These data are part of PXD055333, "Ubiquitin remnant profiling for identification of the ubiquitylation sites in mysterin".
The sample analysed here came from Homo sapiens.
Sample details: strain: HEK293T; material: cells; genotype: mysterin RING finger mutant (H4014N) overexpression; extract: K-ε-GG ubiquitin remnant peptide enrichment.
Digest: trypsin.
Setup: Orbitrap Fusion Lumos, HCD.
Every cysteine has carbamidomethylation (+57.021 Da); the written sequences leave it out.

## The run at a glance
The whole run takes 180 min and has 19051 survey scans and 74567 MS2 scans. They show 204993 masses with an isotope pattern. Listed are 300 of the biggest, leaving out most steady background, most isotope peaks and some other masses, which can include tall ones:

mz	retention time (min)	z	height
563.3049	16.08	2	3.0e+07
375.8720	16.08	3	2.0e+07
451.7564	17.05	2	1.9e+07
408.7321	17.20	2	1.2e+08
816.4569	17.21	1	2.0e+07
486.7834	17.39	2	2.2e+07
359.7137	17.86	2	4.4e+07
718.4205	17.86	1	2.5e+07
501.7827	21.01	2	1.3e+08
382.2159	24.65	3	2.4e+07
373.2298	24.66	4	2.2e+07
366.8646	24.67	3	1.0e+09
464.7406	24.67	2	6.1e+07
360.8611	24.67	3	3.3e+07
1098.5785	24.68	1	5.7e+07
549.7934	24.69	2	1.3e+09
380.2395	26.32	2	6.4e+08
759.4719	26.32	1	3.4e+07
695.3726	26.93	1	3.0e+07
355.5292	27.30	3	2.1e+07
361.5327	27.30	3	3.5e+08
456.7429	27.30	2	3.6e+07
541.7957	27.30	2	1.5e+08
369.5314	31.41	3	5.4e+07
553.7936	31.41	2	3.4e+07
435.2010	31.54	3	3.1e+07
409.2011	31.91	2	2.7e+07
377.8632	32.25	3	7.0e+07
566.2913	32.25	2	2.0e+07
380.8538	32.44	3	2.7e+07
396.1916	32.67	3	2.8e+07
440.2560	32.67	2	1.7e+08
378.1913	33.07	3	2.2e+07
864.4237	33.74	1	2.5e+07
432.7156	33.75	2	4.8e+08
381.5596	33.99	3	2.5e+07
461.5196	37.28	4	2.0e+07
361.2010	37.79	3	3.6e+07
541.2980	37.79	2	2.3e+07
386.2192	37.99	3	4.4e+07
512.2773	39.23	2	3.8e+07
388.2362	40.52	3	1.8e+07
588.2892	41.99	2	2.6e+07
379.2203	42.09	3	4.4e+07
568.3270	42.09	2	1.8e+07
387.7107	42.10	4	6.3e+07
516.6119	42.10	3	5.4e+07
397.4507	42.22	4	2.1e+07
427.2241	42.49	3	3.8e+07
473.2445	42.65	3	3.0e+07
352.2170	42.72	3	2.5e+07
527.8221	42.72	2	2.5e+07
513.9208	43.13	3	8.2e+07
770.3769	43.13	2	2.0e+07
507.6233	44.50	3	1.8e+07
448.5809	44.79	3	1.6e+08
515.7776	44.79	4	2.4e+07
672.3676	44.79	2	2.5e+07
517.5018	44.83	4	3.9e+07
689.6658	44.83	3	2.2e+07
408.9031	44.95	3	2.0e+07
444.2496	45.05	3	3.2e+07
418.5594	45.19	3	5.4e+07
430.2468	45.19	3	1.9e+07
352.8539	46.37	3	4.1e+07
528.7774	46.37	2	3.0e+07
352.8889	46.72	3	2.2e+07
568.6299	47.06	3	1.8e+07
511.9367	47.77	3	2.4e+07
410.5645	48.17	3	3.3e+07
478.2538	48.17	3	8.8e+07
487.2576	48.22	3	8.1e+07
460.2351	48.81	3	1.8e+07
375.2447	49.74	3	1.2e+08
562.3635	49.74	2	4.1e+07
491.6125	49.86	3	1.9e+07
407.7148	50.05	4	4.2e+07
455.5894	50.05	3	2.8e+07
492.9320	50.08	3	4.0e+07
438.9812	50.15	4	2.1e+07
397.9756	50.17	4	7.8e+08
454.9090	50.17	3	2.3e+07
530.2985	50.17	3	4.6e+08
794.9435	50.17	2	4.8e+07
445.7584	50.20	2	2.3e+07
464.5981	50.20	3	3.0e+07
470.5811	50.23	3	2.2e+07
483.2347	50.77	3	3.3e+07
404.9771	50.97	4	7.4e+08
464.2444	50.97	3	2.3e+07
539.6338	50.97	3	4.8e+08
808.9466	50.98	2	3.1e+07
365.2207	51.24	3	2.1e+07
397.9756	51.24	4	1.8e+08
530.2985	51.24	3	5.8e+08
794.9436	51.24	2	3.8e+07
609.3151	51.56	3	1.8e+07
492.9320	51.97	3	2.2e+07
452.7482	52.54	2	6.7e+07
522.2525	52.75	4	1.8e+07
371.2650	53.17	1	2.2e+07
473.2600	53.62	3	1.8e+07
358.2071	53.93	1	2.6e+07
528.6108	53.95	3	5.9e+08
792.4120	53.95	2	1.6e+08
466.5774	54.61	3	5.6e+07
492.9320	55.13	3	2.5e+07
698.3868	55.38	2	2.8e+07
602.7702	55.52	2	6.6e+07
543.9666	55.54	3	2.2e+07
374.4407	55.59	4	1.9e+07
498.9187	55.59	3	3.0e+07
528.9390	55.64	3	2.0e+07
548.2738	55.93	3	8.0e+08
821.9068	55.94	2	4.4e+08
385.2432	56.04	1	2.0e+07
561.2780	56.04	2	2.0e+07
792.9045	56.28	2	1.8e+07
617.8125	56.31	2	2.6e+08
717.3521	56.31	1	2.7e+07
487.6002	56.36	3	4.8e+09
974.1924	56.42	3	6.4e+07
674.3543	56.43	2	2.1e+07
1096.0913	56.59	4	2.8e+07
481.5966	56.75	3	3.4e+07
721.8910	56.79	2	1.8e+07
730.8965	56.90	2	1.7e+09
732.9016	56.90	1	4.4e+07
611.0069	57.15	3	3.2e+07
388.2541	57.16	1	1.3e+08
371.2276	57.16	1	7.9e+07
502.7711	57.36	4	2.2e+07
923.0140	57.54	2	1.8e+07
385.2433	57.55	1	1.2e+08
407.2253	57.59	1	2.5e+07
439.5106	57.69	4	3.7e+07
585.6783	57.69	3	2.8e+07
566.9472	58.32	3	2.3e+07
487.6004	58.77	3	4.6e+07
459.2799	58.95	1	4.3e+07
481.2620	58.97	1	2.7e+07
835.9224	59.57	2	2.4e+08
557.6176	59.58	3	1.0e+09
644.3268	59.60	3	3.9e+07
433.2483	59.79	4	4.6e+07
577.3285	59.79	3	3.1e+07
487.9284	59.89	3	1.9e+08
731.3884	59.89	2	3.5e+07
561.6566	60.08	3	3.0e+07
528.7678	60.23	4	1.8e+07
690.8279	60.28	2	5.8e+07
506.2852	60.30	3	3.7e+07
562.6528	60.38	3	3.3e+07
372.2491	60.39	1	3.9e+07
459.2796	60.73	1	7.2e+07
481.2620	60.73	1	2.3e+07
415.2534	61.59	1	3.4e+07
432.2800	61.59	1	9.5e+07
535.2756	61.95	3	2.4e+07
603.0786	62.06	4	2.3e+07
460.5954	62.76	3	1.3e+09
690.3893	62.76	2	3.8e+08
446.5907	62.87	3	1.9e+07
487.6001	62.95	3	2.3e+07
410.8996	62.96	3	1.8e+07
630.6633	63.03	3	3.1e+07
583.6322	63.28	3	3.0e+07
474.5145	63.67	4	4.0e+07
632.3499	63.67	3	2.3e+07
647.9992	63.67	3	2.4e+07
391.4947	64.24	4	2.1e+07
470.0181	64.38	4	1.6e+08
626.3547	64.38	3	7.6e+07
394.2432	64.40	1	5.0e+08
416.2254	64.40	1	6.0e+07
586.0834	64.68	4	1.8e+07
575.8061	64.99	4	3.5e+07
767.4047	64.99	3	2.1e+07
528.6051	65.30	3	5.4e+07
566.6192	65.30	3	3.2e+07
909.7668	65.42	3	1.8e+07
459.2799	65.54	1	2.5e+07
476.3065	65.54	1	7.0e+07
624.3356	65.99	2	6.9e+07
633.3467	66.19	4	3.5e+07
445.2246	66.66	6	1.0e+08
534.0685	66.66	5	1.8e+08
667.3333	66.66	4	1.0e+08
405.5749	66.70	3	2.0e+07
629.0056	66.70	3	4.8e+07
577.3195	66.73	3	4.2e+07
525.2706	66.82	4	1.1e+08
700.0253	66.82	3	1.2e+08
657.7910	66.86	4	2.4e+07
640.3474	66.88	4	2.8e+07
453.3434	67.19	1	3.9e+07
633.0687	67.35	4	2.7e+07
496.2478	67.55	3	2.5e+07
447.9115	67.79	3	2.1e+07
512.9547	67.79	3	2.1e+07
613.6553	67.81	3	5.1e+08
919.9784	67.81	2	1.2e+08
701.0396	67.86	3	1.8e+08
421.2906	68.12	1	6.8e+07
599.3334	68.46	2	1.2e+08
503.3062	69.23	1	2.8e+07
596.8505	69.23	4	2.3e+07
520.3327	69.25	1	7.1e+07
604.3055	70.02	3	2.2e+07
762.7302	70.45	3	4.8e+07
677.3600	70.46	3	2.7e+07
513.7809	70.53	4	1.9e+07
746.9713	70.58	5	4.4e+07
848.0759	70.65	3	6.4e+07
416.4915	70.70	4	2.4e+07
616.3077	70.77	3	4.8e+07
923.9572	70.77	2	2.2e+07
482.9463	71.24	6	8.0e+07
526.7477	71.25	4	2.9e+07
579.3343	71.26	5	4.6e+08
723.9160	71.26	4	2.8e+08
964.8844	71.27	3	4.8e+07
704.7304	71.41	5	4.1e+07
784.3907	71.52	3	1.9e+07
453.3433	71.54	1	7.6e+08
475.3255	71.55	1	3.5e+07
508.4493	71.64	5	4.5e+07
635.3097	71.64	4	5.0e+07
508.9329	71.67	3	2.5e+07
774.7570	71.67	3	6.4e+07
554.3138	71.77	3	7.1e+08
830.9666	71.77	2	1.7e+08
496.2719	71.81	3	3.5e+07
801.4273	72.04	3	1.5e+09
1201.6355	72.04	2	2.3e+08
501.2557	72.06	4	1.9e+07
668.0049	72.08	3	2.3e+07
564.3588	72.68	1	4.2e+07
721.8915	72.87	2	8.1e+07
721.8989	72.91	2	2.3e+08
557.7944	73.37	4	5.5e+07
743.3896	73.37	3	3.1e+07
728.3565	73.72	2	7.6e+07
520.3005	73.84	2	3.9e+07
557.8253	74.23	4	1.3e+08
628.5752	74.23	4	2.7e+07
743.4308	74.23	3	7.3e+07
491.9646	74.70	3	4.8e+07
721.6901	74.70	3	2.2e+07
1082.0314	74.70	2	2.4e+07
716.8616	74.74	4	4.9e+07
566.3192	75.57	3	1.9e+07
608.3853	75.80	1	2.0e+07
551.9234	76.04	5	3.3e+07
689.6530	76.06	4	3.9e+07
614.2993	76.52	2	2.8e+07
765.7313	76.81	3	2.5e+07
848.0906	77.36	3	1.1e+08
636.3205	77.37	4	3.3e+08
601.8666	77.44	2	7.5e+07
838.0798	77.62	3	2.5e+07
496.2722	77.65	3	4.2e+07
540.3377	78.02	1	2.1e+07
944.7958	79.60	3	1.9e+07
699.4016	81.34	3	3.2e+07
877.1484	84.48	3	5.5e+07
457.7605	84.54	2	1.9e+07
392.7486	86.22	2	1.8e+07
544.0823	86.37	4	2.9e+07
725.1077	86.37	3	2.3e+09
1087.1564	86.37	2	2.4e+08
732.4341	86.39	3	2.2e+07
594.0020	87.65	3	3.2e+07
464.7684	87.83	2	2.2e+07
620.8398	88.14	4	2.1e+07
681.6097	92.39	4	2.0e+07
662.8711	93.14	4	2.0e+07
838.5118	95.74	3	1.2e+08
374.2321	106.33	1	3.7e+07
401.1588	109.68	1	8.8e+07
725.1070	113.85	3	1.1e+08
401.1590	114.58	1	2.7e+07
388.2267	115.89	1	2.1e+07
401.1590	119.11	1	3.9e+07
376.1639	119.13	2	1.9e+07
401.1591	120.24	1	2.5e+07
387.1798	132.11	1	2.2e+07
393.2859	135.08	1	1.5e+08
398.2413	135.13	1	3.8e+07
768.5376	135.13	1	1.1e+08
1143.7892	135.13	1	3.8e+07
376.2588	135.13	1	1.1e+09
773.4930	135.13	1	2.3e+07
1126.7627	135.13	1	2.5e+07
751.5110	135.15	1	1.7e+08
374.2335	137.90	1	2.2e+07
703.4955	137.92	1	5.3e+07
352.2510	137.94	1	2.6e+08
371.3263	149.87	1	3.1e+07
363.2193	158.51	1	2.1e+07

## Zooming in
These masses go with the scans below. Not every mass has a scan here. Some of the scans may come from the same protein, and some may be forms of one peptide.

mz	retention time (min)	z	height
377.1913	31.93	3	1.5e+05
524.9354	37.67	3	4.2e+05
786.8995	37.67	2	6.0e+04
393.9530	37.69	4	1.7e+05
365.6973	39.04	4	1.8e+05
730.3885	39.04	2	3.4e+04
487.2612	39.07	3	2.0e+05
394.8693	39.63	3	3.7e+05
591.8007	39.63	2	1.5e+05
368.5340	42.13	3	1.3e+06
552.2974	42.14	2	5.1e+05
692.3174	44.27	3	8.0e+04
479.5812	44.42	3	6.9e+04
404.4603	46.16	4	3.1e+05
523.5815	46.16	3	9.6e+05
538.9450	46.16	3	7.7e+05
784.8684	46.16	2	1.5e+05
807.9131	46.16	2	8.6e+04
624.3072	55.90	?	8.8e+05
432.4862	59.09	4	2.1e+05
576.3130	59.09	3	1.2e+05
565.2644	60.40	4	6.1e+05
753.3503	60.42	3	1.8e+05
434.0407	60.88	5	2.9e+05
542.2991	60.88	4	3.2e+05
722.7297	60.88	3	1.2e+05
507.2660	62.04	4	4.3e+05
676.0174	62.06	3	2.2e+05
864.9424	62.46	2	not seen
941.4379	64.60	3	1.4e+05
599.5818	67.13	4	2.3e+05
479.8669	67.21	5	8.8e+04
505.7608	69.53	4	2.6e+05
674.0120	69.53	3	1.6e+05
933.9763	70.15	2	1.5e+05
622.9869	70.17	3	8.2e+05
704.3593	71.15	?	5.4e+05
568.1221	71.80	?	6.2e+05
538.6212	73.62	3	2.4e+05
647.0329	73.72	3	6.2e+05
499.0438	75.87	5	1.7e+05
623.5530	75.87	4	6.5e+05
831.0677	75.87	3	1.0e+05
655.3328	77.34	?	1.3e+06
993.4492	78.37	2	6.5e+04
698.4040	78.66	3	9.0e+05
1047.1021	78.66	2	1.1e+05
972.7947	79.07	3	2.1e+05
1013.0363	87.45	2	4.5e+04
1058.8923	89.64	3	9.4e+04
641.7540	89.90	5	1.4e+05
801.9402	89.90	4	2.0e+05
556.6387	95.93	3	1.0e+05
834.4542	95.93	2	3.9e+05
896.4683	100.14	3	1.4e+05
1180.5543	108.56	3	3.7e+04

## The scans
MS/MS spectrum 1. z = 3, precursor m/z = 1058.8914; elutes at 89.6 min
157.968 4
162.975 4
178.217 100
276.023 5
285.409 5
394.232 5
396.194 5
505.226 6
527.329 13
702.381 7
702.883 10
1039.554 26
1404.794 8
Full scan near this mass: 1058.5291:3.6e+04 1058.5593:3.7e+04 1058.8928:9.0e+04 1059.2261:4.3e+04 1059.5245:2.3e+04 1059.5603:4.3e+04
Fragment ions:
ion	m/z
b4	505.226
y5	527.329
y14²⁺	702.381
y14²⁺ iso1	702.883
y10	1039.554
Putative peptide: DELFLQLAK(gg)QTSGPAGPPGLPATQDPAALR selected as M+1 (prob. 0.60)
Source protein: Pleckstrin homology domain-containing family H member 3 (PLEKHH3, Q7Z736), if the peptide is right

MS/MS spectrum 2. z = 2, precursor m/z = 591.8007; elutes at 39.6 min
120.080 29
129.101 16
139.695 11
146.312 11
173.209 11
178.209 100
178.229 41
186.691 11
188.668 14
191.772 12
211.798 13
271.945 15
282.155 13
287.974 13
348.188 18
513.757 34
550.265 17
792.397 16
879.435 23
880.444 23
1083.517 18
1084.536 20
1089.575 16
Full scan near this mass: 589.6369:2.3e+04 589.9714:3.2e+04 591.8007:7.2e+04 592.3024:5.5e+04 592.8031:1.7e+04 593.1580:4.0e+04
Fragment ions:
ion	m/z
imm(F)	120.080
a2	129.101
y3	348.188
y8²⁺	513.757
y5	550.265
y6	792.397
y7	879.435
y7 iso1	880.444
y9	1083.517
Putative peptide: VGFSK(gg)AMSNK (prob. 0.99)
Source protein: Phenylalanine--tRNA ligase alpha subunit (FARSA, Q9Y285)

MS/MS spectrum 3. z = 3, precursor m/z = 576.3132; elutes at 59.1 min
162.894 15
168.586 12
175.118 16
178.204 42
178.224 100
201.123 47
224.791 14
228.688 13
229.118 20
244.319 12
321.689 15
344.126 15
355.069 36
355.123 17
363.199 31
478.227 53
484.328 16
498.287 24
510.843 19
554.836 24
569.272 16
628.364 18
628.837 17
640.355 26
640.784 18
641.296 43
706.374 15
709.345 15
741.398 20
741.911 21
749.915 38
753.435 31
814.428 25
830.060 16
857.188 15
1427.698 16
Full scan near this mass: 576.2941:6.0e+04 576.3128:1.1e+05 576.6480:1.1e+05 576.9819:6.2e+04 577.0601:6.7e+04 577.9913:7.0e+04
Fragment ions:
ion	m/z
y1	175.118
a2	201.123
b2	229.118
y7²⁺	498.287
y8²⁺	554.836
y9²⁺	628.364
y5	640.355
y11-NH3²⁺	741.398
y11²⁺	749.915
y6	753.435
y12²⁺	814.428
Putative peptide: VEENFLK(gg)LTHVQR (prob. 0.99)
Source protein: PAT complex subunit CCDC47 (CCDC47, Q96A33)

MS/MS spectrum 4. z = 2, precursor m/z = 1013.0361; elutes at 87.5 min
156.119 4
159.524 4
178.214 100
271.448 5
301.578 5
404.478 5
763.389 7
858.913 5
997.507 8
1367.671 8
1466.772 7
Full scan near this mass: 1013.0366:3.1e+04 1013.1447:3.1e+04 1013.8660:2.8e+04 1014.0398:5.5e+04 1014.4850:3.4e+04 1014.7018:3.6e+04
Fragment ions:
ion	m/z
y6	763.389
y8	997.507
y11	1367.671
y12	1466.772
Putative peptide: LGFAGLVQEISFGTTK(gg)DK (prob. 0.55)
Source protein: T-complex protein 1 subunit epsilon (CCT5, P48643), if the peptide is right

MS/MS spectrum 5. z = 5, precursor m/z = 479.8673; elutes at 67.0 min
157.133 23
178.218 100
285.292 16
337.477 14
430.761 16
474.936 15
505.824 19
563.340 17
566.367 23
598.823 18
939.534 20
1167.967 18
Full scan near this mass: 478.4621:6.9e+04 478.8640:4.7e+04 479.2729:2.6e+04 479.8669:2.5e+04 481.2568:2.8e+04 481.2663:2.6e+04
Fragment ions:
ion	m/z
y5	566.367
y8	939.534
Putative peptide: K(gg)VEDAKIAILTCPFEPPKPK (prob. 0.40); or KVEDAK(gg)IAILTCPFEPPKPK (prob. 0.15)
These differ only in where the modification sits.
Source protein: T-complex protein 1 subunit epsilon (CCT5, P48643), if the peptide is right

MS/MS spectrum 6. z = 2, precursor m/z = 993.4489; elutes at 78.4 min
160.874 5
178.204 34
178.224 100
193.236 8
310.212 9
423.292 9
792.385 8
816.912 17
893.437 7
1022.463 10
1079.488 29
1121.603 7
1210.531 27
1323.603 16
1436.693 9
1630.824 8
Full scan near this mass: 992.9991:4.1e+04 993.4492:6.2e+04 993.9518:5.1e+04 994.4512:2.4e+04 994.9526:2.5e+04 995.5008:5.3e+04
Fragment ions:
ion	m/z
y8	1022.463
y9	1079.488
b10	1323.603
Putative peptide: VTWYK(gg)DGMEVTEEER (prob. 0.60)
Source protein: Immunoglobulin superfamily member 22 (IGSF22, Q8N9C0), if the peptide is right

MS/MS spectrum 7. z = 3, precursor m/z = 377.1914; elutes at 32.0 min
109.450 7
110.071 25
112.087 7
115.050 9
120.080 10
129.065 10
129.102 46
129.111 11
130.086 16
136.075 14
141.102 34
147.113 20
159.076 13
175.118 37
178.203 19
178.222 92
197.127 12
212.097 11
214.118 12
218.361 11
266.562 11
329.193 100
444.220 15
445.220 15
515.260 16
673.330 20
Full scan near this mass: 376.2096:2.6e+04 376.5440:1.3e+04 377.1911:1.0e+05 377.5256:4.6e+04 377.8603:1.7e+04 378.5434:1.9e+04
Fragment ions:
ion	m/z
imm(R-NH3)	112.087
y1	175.118
y3	329.193
y4	444.220
y5	515.260
y7	673.330
Putative peptide: VDK(gg)SAADGPR (prob. 0.99)
Source protein: Phenylalanine--tRNA ligase alpha subunit (FARSA, Q9Y285)

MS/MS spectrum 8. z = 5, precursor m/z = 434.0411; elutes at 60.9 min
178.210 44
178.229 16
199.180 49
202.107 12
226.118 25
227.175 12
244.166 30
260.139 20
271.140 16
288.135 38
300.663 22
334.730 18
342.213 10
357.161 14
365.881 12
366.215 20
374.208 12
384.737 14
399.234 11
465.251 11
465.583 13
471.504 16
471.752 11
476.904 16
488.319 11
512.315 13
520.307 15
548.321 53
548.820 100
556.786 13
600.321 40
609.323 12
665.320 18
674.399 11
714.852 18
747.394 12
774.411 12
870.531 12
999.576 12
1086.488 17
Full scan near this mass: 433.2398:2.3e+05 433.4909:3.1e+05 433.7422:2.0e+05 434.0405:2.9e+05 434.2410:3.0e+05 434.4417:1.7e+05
Fragment ions:
ion	m/z
a2	199.180
b2	227.175
y2	244.166
y5²⁺	300.663
PQM internal	357.161
K(gg)GV internal	399.234
y12³⁺	476.904
y5	600.321
y11²⁺	665.320
y12²⁺	714.852
Putative peptide: LIK(gg)GVIVDKDFSHPQMPK (prob. 0.90)
Source protein: T-complex protein 1 subunit epsilon (CCT5, P48643)

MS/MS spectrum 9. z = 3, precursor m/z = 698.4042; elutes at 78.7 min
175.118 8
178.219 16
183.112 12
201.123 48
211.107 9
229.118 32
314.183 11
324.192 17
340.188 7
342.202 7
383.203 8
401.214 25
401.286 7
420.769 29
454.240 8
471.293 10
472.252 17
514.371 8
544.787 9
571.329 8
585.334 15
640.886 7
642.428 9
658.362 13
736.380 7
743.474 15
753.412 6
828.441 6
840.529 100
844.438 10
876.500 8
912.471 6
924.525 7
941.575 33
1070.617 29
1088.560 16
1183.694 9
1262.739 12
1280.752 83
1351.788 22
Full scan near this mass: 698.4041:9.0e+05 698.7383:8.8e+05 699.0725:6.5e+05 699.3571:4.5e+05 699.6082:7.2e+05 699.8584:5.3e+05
Fragment ions:
ion	m/z
y1	175.118
a2	201.123
b2-H2O	211.107
b2	229.118
K(gg)A internal	314.183
b3-H2O	324.192
PLE internal	340.188
b3	342.202
ASK(gg)-H2O internal	383.203
ASK(gg) internal	401.214
y3	401.286
y7²⁺	420.769
y8²⁺	471.293
ASK(gg)A internal	472.252
y4	514.371
y11²⁺	640.886
y5	642.428
y6	743.474
y7	840.529
y15²⁺	876.500
y16-NH3²⁺	924.525
y8	941.575
y9	1070.617
y10	1183.694
y11-H2O	1262.739
y11	1280.752
y12	1351.788
Putative peptide: EVIASK(gg)APLETPTQLLLR (prob. 0.99)
Source protein: Pleckstrin homology domain-containing family H member 3 (PLEKHH3, Q7Z736)

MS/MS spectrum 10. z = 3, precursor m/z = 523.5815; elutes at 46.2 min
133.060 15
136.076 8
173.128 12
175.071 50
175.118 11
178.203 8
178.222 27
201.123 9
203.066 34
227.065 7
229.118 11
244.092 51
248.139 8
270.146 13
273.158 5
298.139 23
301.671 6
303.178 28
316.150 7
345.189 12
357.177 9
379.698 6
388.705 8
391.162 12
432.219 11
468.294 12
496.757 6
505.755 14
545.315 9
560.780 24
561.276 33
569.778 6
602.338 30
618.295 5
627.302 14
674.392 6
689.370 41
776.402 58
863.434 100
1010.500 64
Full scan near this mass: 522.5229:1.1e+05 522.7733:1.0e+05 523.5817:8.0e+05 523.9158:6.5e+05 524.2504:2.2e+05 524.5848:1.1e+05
Fragment ions:
ion	m/z
SL-CO internal	173.128
a2	175.071
y1	175.118
SL internal	201.123
b2	203.066
LD internal	229.118
DQ internal	244.092
y4²⁺	273.158
b3-H2O	298.139
y5²⁺	301.671
y3	303.178
b3	316.150
y6²⁺	345.189
LDQ internal	357.177
y7-H2O²⁺	379.698
y7²⁺	388.705
DQF internal	391.162
y8²⁺	432.219
y9²⁺	505.755
y4	545.315
y10-H2O²⁺	560.780
y10-NH3²⁺	561.276
y10²⁺	569.778
y5	602.338
y11-H2O²⁺	618.295
y11²⁺	627.302
y6	689.370
y7	776.402
y8	863.434
y9	1010.500
Putative peptide: DSLDQFSSSGK(gg)GAR (prob. 0.99)
Source protein: Pleckstrin homology domain-containing family H member 3 (PLEKHH3, Q7Z736)

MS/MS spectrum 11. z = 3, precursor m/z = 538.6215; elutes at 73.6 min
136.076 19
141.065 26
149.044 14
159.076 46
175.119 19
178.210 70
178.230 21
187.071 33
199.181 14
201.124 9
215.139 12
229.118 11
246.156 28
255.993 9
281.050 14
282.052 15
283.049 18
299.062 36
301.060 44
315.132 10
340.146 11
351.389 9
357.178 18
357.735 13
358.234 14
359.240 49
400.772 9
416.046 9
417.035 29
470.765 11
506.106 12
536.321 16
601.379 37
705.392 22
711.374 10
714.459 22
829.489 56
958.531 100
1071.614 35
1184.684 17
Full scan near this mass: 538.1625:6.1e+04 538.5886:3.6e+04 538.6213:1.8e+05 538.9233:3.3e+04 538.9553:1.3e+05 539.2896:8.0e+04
Fragment ions:
ion	m/z
a2	159.076
y1	175.119
b2	187.071
DL-CO internal	201.124
DL internal	229.118
y2	246.156
b3	315.132
QDL internal	357.178
y5²⁺	357.735
y3	359.240
y7-H2O²⁺	470.765
y4	601.379
y11-H2O²⁺	705.392
b12-H2O²⁺	711.374
y5	714.459
y6	829.489
y7	958.531
y8	1071.614
Putative peptide: GEQDLIEDLK(gg)LAR (prob. 0.99)
Source protein: Neuroepithelial cell-transforming gene 1 protein (NET1, Q7Z628)

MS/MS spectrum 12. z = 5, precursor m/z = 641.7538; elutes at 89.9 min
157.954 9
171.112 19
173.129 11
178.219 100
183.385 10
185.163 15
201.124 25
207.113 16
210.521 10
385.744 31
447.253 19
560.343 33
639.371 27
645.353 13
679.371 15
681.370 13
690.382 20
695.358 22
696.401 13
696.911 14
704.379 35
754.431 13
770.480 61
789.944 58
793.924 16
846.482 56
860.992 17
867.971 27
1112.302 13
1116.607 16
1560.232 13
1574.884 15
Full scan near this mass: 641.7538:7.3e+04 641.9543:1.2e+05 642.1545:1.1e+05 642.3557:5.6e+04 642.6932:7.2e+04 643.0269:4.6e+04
Fragment ions:
ion	m/z
b2	171.112
y2-NH3	201.124
y7²⁺	385.744
y4	447.253
y5	560.343
y11²⁺	679.371
b13²⁺	704.379
y7	770.480
b16²⁺	867.971
Putative peptide: VAIEHLDKISDSVLVDIK(gg)DTEPLIQTAK (prob. 0.90)
Source protein: T-complex protein 1 subunit epsilon (CCT5, P48643)

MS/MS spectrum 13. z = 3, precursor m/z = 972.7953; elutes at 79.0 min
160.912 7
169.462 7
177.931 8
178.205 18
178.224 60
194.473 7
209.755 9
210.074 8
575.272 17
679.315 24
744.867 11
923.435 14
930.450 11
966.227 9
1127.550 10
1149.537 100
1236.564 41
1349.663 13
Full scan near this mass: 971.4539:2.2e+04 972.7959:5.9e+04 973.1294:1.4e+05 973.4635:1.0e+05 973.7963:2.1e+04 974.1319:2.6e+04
Fragment ions:
ion	m/z
y10²⁺	575.272
y6	679.315
y8	923.435
y10	1149.537
y11	1236.564
y12	1349.663
Putative peptide: GSAFSTSISK(gg)QETELSPEMISSGSWR (prob. 0.60)
Source protein: Phenylalanine--tRNA ligase alpha subunit (FARSA, Q9Y285), if the peptide is right

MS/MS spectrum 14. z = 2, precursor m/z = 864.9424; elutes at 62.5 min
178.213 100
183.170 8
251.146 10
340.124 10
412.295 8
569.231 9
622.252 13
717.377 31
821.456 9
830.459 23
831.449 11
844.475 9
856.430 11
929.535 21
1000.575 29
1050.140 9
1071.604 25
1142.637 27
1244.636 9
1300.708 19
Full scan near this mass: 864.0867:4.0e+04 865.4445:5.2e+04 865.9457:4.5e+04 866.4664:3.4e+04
Fragment ions:
ion	m/z
b5-H2O	340.124
b8-H2O	569.231
y5	717.377
y6	830.459
prec-NH3²⁺	856.430
y7	929.535
y8	1000.575
y9	1071.604
y10	1142.637
y12	1300.708
Putative peptide: EGGGGAGTAAAVLGGWK(gg)R (prob. 0.90)
Source protein: Pleckstrin homology domain-containing family H member 3 (PLEKHH3, Q7Z736)

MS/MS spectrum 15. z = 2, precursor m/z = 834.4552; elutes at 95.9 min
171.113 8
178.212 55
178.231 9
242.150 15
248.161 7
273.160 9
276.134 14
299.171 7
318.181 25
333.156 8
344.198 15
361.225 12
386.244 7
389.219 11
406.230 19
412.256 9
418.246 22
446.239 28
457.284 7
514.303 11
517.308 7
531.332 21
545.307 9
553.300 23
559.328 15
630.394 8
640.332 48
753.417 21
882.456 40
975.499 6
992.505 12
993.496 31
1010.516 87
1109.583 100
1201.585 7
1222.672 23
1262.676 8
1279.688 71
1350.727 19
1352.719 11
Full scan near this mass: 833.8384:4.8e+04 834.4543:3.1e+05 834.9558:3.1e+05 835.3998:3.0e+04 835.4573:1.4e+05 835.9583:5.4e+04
Fragment ions:
ion	m/z
b2	171.113
AGL internal	242.150
y2	248.161
GFA internal	276.134
b3	318.181
GFAG internal	333.156
a4	361.225
b4	389.219
y4	406.230
a5	418.246
b5	446.239
a6	531.332
y5	553.300
b6	559.328
y6	640.332
y7	753.417
y8	882.456
y9-H2O	992.505
y9-NH3	993.496
y9	1010.516
y10	1109.583
y11	1222.672
b12	1262.676
y12	1279.688
y13	1350.727
Putative peptide: LGFAGLVQEISFGTTK (prob. 0.99)
Source protein: T-complex protein 1 subunit epsilon (CCT5, P48643)

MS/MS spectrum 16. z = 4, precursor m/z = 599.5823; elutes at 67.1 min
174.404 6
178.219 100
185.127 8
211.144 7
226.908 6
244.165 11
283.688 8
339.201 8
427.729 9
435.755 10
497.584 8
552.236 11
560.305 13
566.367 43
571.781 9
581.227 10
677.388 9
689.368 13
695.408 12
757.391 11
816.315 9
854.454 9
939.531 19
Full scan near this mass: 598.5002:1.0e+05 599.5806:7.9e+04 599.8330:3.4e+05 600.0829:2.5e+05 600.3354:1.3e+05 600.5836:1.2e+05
Fragment ions:
ion	m/z
y2	244.165
y5²⁺	283.688
y6-H2O²⁺	339.201
y5	566.367
y6	695.408
y8	939.531
Putative peptide: K(gg)VEDAKIAILTCPFEPPKPK (prob. 0.45); or KVEDAK(gg)IAILTCPFEPPKPK (prob. 0.15)
These differ only in where the modification sits.
Source protein: T-complex protein 1 subunit epsilon (CCT5, P48643), if the peptide is right

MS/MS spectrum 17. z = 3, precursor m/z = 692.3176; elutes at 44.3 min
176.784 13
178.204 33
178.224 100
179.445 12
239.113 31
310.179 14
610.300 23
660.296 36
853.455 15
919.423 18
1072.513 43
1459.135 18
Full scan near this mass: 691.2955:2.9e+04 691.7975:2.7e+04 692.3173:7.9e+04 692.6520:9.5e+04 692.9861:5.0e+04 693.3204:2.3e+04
Fragment ions:
ion	m/z
b2	239.113
y4	610.300
y7	1072.513
Putative peptide: THSQGGYGSQGYK(gg)YNWK (prob. 0.60)
Source protein: Phenylalanine--tRNA ligase alpha subunit (FARSA, Q9Y285), if the peptide is right

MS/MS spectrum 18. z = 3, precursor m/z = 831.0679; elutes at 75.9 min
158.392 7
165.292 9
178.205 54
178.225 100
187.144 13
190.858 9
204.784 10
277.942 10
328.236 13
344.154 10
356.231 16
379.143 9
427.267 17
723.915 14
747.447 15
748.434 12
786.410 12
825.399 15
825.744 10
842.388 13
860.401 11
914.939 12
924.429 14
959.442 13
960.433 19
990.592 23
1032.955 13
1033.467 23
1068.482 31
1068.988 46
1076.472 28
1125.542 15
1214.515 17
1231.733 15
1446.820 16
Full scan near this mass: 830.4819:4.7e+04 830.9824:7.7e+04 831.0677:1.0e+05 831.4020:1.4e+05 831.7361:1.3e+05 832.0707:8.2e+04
Fragment ions:
ion	m/z
a2	328.236
b2	356.231
b3	427.267
prec-NH3³⁺	825.399
y14²⁺	842.388
y7	860.401
y16²⁺	959.442
y17²⁺	1032.955
y18²⁺	1068.482
y18²⁺ iso1	1068.988
y9	1076.472
Putative peptide: K(gg)LAFAYLEDLHSEFDEQHGK (prob. 0.90)
Source protein: Vesicle-trafficking protein SEC22b (SEC22B, O75396)

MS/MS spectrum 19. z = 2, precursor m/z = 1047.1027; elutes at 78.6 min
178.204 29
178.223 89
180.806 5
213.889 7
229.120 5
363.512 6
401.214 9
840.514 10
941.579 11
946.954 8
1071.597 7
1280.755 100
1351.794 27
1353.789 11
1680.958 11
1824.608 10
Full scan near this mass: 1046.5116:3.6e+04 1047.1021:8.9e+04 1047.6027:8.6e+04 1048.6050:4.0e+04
The same neutral mass as scan 9, at another charge and at about the same time. Shared peaks include scan 9's b2, y8, y11 and y12.
Fragment ions:
ion	m/z
b2	229.120
ASK(gg) internal	401.214
y8	941.579
y11	1280.755
y12	1351.794
y14	1680.958
Putative peptide: EVIASK(gg)APLETPTQLLLR (prob. 0.90)
Source protein: Pleckstrin homology domain-containing family H member 3 (PLEKHH3, Q7Z736)

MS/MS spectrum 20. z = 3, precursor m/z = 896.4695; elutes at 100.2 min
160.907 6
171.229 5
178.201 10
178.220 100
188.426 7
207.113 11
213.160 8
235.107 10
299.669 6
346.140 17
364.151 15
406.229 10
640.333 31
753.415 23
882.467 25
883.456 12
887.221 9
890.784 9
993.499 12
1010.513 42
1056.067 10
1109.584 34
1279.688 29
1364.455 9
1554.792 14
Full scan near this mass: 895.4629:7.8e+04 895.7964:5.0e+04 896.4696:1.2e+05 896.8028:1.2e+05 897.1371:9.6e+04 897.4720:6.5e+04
Compared with scan 15, the neutral mass is about 1019.49 Da heavier. Recurring here: that scan's y4, y6, y7, y8, y9, y10 and y12.
Fragment ions:
ion	m/z
a2	207.113
LV internal	213.160
b2	235.107
b3-H2O	346.140
b3	364.151
y4	406.229
y6	640.333
y7	753.415
y8	882.467
prec-NH3³⁺	890.784
y9-NH3	993.499
y9	1010.513
y10	1109.584
y12	1279.688
Putative peptide: FSELTAEK(gg)LGFAGLVQEISFGTTK (prob. 0.90)
Source protein: T-complex protein 1 subunit epsilon (CCT5, P48643)

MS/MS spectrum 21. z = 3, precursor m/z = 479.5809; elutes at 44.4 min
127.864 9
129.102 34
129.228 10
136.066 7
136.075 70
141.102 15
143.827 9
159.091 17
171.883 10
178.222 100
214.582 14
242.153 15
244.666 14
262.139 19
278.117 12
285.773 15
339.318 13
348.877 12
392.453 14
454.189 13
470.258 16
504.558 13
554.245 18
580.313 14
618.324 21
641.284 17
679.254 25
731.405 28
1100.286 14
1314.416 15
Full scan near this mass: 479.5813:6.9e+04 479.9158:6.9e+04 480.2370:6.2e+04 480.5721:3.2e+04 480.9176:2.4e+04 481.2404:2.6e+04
Fragment ions:
ion	m/z
y1-H2O	129.102
imm(Y)	136.075
imm(W)	159.091
b2	278.117
y8²⁺	580.313
y5	618.324
y6	731.405
Putative peptide: YNWK(gg)LDEARK (prob. 0.90)
Source protein: Phenylalanine--tRNA ligase alpha subunit (FARSA, Q9Y285)

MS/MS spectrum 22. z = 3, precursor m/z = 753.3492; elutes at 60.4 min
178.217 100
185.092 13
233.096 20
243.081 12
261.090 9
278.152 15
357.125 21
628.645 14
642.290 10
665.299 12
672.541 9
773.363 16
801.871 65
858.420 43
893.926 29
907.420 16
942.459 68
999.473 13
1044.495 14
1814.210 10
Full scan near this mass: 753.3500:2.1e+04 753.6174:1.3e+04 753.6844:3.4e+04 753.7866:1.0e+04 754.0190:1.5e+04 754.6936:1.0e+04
Fragment ions:
ion	m/z
a2	233.096
b2-H2O	243.081
b2	261.090
y2	278.152
b3-H2O	357.125
y16³⁺	628.645
y6	665.299
y12²⁺	773.363
y13²⁺	801.871
y14²⁺	858.420
y15²⁺	893.926
y7	907.420
y16²⁺	942.459
y17²⁺	999.473
y8	1044.495
Putative peptide: EMNPALGIDCLHK(gg)GTNDMK (prob. 0.99)
Source protein: T-complex protein 1 subunit epsilon (CCT5, P48643)

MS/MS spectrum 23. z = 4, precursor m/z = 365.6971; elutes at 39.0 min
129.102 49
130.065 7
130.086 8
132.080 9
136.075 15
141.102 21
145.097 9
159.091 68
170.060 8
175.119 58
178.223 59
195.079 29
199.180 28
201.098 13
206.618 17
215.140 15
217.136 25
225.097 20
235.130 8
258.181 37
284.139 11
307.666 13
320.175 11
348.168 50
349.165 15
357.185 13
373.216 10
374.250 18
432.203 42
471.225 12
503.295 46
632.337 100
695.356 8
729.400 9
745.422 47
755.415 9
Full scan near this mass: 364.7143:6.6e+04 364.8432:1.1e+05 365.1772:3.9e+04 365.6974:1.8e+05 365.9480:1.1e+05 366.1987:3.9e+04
Fragment ions:
ion	m/z
y1	175.119
a3	201.098
y5-H2O²⁺	307.666
y6²⁺	373.216
y3	374.250
b4	471.225
y4	503.295
y5	632.337
y6	745.422
Putative peptide: GGNK(gg)MIIEEAKR (prob. 0.99)
Source protein: T-complex protein 1 subunit epsilon (CCT5, P48643)

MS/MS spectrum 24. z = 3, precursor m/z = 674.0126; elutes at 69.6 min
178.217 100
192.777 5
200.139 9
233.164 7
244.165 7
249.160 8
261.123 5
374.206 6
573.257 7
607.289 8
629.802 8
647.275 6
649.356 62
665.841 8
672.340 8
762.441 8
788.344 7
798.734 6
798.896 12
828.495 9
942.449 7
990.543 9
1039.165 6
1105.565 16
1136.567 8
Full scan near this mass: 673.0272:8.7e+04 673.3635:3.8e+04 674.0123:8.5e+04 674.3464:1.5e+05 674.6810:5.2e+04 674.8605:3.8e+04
Fragment ions:
ion	m/z
a2	233.164
IPY internal	374.206
b8²⁺	573.257
b9²⁺	629.802
y5	649.356
y6	762.441
b6	788.344
y8	990.543
Putative peptide: FLHCTEK(gg)DLIPYLEK (prob. 0.90)
Source protein: U5 small nuclear ribonucleoprotein 200 kDa helicase (SNRNP200, O75643)

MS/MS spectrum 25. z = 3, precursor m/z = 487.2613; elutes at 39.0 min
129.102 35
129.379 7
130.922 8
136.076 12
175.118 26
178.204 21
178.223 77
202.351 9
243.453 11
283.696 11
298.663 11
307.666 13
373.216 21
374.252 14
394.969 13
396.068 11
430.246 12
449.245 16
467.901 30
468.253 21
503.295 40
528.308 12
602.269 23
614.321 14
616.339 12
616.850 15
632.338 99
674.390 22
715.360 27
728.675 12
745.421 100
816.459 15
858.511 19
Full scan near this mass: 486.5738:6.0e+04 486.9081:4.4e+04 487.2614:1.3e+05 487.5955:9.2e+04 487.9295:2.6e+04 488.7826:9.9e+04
The same neutral mass as scan 23, in a different charge state and at about the same time. Recurring here: that scan's y1, y3, y4, y5, y6 and y6²⁺.
Fragment ions:
ion	m/z
y1	175.118
y5-H2O²⁺	307.666
y6²⁺	373.216
y3	374.252
y10³⁺	449.245
y11³⁺	468.253
y4	503.295
b5	602.269
y5-H2O	614.321
y9²⁺	616.339
y5	632.338
b6	715.360
y6	745.421
y7	858.511
Putative peptide: GGNK(gg)MIIEEAKR (prob. 0.99)
Source protein: T-complex protein 1 subunit epsilon (CCT5, P48643)

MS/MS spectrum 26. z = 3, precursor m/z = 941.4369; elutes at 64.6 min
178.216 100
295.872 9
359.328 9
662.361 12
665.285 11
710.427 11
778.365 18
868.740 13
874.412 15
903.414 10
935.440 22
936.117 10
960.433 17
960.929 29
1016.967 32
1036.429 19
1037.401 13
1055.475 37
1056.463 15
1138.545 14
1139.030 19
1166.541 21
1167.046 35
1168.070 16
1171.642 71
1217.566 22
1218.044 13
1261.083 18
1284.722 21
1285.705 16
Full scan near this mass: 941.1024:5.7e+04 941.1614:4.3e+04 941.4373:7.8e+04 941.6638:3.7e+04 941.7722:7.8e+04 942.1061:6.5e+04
Fragment ions:
ion	m/z
y5	665.285
y6	778.365
y7-H2O	874.412
y14²⁺	903.414
prec-NH3³⁺	935.440
y15²⁺	960.433
y15²⁺ iso1	960.929
y16²⁺	1016.967
y8	1055.475
y18²⁺	1166.541
y18²⁺ iso1	1167.046
Putative peptide: EATSTGK(gg)LNQENEHIYNLWCSGR selected as M+1 (prob. 0.55); or EATSTGK(gg)LN(deam)QENEHIYNLWCSGR (prob. 0.20); or EATSTGK(gg)LNQEN(deam)EHIYNLWCSGR (prob. 0.05)
The 1 Da shift has two readings: isotope or deamidation.
Source protein: PAT complex subunit CCDC47 (CCDC47, Q96A33)

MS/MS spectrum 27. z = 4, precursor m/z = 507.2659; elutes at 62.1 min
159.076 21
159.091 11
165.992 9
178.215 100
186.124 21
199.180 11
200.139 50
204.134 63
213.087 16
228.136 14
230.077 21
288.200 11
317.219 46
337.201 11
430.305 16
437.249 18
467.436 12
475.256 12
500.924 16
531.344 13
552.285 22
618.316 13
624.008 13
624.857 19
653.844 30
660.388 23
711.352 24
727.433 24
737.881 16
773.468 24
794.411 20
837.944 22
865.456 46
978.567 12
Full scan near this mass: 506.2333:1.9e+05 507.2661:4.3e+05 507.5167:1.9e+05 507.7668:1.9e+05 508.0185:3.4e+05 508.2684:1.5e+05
Fragment ions:
ion	m/z
b2	159.076
y2-H2O	186.124
y2	204.134
y3	317.219
y9³⁺	337.201
y4	430.305
y5	531.344
y11-NH3²⁺	624.857
y6	660.388
y7	773.468
Putative peptide: GTNDMK(gg)QQHVIETLIGK (prob. 0.99)
Source protein: T-complex protein 1 subunit epsilon (CCT5, P48643)

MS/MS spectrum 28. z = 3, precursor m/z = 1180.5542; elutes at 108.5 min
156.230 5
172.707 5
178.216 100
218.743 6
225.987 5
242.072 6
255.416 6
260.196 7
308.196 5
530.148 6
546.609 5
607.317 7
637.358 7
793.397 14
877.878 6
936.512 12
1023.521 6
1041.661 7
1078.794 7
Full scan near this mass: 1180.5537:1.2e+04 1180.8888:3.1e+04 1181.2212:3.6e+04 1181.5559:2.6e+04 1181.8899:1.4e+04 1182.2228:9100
Fragment ions:
ion	m/z
y2	260.196
b5	607.317
y5	637.358
b6	793.397
y7	936.512
Putative peptide: DLQHIWPFM(ox)YGDYIAYDCWLGK(gg)VYDLK (prob. 0.60)
Source protein: (E3-independent) E2 ubiquitin-conjugating enzyme (UBE2O, Q9C0C9), if the peptide is right

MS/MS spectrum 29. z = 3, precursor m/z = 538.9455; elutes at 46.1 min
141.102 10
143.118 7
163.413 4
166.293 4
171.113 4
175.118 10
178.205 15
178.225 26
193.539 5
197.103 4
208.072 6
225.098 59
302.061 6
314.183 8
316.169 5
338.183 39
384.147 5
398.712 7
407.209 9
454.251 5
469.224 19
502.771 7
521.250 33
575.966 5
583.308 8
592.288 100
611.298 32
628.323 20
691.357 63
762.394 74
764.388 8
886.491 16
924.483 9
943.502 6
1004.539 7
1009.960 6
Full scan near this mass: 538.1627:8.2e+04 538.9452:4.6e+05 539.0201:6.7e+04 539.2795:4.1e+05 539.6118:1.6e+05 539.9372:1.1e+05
Fragment ions:
ion	m/z
AV-CO internal	143.118
AV internal	171.113
y1	175.118
a2	197.103
b2	225.098
AK(gg) internal	314.183
IMA internal	316.169
b3	338.183
y3	407.209
b4	469.224
y8²⁺	502.771
y4	521.250
y5	592.288
b6	611.298
y6	691.357
y7	762.394
b8	924.483
y8	1004.539
Putative peptide: SHIMAAK(gg)AVANTMR (prob. 0.99)
Source protein: T-complex protein 1 subunit epsilon (CCT5, P48643)

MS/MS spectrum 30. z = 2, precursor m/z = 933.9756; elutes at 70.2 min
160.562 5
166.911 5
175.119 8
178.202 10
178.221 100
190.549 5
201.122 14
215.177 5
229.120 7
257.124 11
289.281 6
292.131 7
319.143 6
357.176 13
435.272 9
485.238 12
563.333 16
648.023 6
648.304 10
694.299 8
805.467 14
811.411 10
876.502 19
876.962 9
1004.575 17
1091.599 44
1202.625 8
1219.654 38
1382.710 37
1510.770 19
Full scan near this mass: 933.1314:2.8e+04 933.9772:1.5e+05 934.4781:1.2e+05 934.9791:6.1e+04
Fragment ions:
ion	m/z
y1	175.119
a2	201.122
b2	229.120
QQ internal	257.124
QY internal	292.131
b3	357.176
y3	435.272
b4	485.238
y4	563.333
b5	648.304
y5	805.467
y12-NH3²⁺	811.411
y6	876.502
y7	1004.575
y8	1091.599
y9-NH3	1202.625
y9	1219.654
y10	1382.710
y11	1510.770
Putative peptide: DLQQYQSQAK(gg)QLFR (prob. 0.99)
Source protein: Vesicle-trafficking protein SEC22b (SEC22B, O75396)

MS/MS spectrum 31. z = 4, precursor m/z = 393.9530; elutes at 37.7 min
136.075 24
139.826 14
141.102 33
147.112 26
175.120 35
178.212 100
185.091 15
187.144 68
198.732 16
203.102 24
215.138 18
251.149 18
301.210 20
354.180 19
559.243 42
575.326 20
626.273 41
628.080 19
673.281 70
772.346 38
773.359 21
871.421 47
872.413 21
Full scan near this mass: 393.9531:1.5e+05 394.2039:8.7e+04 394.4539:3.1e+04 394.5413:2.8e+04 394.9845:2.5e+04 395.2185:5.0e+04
Fragment ions:
ion	m/z
y1	175.120
b2-H2O	185.091
b2	203.102
y4	559.243
y5	673.281
y6	772.346
y7	871.421
Putative peptide: TTLGSK(gg)VVNSCHR (prob. 0.99)
Source protein: T-complex protein 1 subunit epsilon (CCT5, P48643)

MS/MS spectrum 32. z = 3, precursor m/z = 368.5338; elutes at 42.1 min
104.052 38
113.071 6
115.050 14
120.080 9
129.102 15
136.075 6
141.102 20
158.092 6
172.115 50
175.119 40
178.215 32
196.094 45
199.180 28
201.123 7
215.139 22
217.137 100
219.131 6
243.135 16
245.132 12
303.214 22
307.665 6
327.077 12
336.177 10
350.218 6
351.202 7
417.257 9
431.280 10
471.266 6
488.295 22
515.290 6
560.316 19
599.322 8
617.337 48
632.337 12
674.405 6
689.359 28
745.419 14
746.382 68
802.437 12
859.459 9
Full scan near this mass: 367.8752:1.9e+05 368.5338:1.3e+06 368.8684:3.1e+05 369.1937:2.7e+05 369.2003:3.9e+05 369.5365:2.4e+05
Fragment ions:
ion	m/z
imm(M)	104.052
y1-NH3	158.092
y1	175.119
IE-CO internal	215.139
a2	217.137
IE internal	243.135
b2	245.132
y2	417.257
y3-NH3	471.266
y3	488.295
y4-H2O	599.322
y4	617.337
y5	746.382
y6	859.459
Putative peptide: MIIEEAK(gg)R (prob. 0.98)
Source protein: T-complex protein 1 subunit epsilon (CCT5, P48643) (or a close relative)

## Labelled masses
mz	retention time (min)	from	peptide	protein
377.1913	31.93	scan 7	VDK(gg)SAADGPR	FARSA
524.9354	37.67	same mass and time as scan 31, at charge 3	TTLGSK(gg)VVNSCHR	CCT5
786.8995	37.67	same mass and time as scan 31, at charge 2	TTLGSK(gg)VVNSCHR	CCT5
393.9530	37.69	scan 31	TTLGSK(gg)VVNSCHR	CCT5
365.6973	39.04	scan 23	GGNK(gg)MIIEEAKR	CCT5
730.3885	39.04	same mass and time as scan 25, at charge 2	GGNK(gg)MIIEEAKR	CCT5
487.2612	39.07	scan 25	GGNK(gg)MIIEEAKR	CCT5
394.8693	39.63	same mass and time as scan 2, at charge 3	VGFSK(gg)AMSNK	FARSA
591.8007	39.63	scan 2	VGFSK(gg)AMSNK	FARSA
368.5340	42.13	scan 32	MIIEEAK(gg)R	CCT5 (or a close relative)
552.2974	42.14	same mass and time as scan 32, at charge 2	MIIEEAK(gg)R	CCT5 (or a close relative)
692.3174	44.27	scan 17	THSQGGYGSQGYK(gg)YNWK (uncertain)	FARSA, if the peptide is right
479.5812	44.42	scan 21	YNWK(gg)LDEARK	FARSA
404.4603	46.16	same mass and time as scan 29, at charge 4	SHIMAAK(gg)AVANTMR	CCT5
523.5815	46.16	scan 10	DSLDQFSSSGK(gg)GAR	PLEKHH3
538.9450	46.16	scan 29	SHIMAAK(gg)AVANTMR	CCT5
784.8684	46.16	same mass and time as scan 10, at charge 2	DSLDQFSSSGK(gg)GAR	PLEKHH3
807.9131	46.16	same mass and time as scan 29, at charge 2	SHIMAAK(gg)AVANTMR	CCT5
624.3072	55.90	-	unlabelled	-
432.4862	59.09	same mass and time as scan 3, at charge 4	VEENFLK(gg)LTHVQR	CCDC47
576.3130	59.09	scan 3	VEENFLK(gg)LTHVQR	CCDC47
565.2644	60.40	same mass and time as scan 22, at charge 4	EMNPALGIDCLHK(gg)GTNDMK	CCT5
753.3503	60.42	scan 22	EMNPALGIDCLHK(gg)GTNDMK	CCT5
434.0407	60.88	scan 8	LIK(gg)GVIVDKDFSHPQMPK	CCT5
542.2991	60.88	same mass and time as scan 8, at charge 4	LIK(gg)GVIVDKDFSHPQMPK	CCT5
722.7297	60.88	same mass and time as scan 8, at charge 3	LIK(gg)GVIVDKDFSHPQMPK	CCT5
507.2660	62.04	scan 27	GTNDMK(gg)QQHVIETLIGK	CCT5
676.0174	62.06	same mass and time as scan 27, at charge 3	GTNDMK(gg)QQHVIETLIGK	CCT5
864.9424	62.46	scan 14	EGGGGAGTAAAVLGGWK(gg)R	PLEKHH3
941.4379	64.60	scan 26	EATSTGK(gg)LNQENEHIYNLWCSGR selected as M+1 (uncertain)	CCDC47
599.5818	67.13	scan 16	K(gg)VEDAKIAILTCPFEPPKPK (only a guess)	CCT5, if the peptide is right
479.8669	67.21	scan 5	K(gg)VEDAKIAILTCPFEPPKPK (only a guess)	CCT5, if the peptide is right
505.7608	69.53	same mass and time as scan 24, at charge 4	FLHCTEK(gg)DLIPYLEK	SNRNP200
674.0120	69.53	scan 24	FLHCTEK(gg)DLIPYLEK	SNRNP200
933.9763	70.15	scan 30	DLQQYQSQAK(gg)QLFR	SEC22B
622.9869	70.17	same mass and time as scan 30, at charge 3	DLQQYQSQAK(gg)QLFR	SEC22B
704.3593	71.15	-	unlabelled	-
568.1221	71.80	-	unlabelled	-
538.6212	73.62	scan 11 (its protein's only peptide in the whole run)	GEQDLIEDLK(gg)LAR	NET1 (rests on one peptide)
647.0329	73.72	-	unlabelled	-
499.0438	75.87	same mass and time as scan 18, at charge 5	K(gg)LAFAYLEDLHSEFDEQHGK	SEC22B
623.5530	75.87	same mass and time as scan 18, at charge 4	K(gg)LAFAYLEDLHSEFDEQHGK	SEC22B
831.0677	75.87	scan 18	K(gg)LAFAYLEDLHSEFDEQHGK	SEC22B
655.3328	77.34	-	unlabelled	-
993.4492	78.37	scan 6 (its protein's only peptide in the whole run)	VTWYK(gg)DGMEVTEEER (uncertain)	IGSF22, if the peptide is right (rests on one peptide)
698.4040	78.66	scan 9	EVIASK(gg)APLETPTQLLLR	PLEKHH3
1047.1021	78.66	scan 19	EVIASK(gg)APLETPTQLLLR	PLEKHH3
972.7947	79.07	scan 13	GSAFSTSISK(gg)QETELSPEMISSGSWR (uncertain)	FARSA, if the peptide is right
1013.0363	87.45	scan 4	LGFAGLVQEISFGTTK(gg)DK (uncertain)	CCT5, if the peptide is right
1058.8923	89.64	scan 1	DELFLQLAK(gg)QTSGPAGPPGLPATQDPAALR selected as M+1 (uncertain)	PLEKHH3, if the peptide is right
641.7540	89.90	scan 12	VAIEHLDKISDSVLVDIK(gg)DTEPLIQTAK	CCT5
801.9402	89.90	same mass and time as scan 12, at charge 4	VAIEHLDKISDSVLVDIK(gg)DTEPLIQTAK	CCT5
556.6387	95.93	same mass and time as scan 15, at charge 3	LGFAGLVQEISFGTTK	CCT5
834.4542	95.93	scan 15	LGFAGLVQEISFGTTK	CCT5
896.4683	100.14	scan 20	FSELTAEK(gg)LGFAGLVQEISFGTTK	CCT5
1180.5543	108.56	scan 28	DLQHIWPFM(ox)YGDYIAYDCWLGK(gg)VYDLK (uncertain)	UBE2O, if the peptide is right

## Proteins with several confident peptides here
- Scans 2, 7 and 21: 3 peptides of Phenylalanine--tRNA ligase alpha subunit (FARSA, Q9Y285). These scans cover residues 102-111, 115-124 and 312-321 of its 508 residues. Scans 13 and 17 may belong here too.
- Scans 3 and 26: 2 peptides of PAT complex subunit CCDC47 (CCDC47, Q96A33). These scans cover residues 190-212 and 413-425 of its 483 residues.
- Scans 8, 12, 15, 20, 22, 23, 25, 27, 29, 31 and 32: 10 peptides of T-complex protein 1 subunit epsilon (CCT5, P48643). These scans cover residues 36-49, 143-183, 224-241, 345-368, 389-400 and 484-513 of its 541 residues. 1 of the peptides could also come from a close relative. Scans 4, 5 and 16 may belong here too.
- Scans 9, 10, 14 and 19: 3 peptides of Pleckstrin homology domain-containing family H member 3 (PLEKHH3, Q7Z736). These scans cover residues 127-140, 196-213 and 619-636 of its 793 residues. Scan 1 may belong here too.
- Scans 18 and 30: 2 peptides of Vesicle-trafficking protein SEC22b (SEC22B, O75396). These scans cover residues 29-42 and 82-101 of its 215 residues.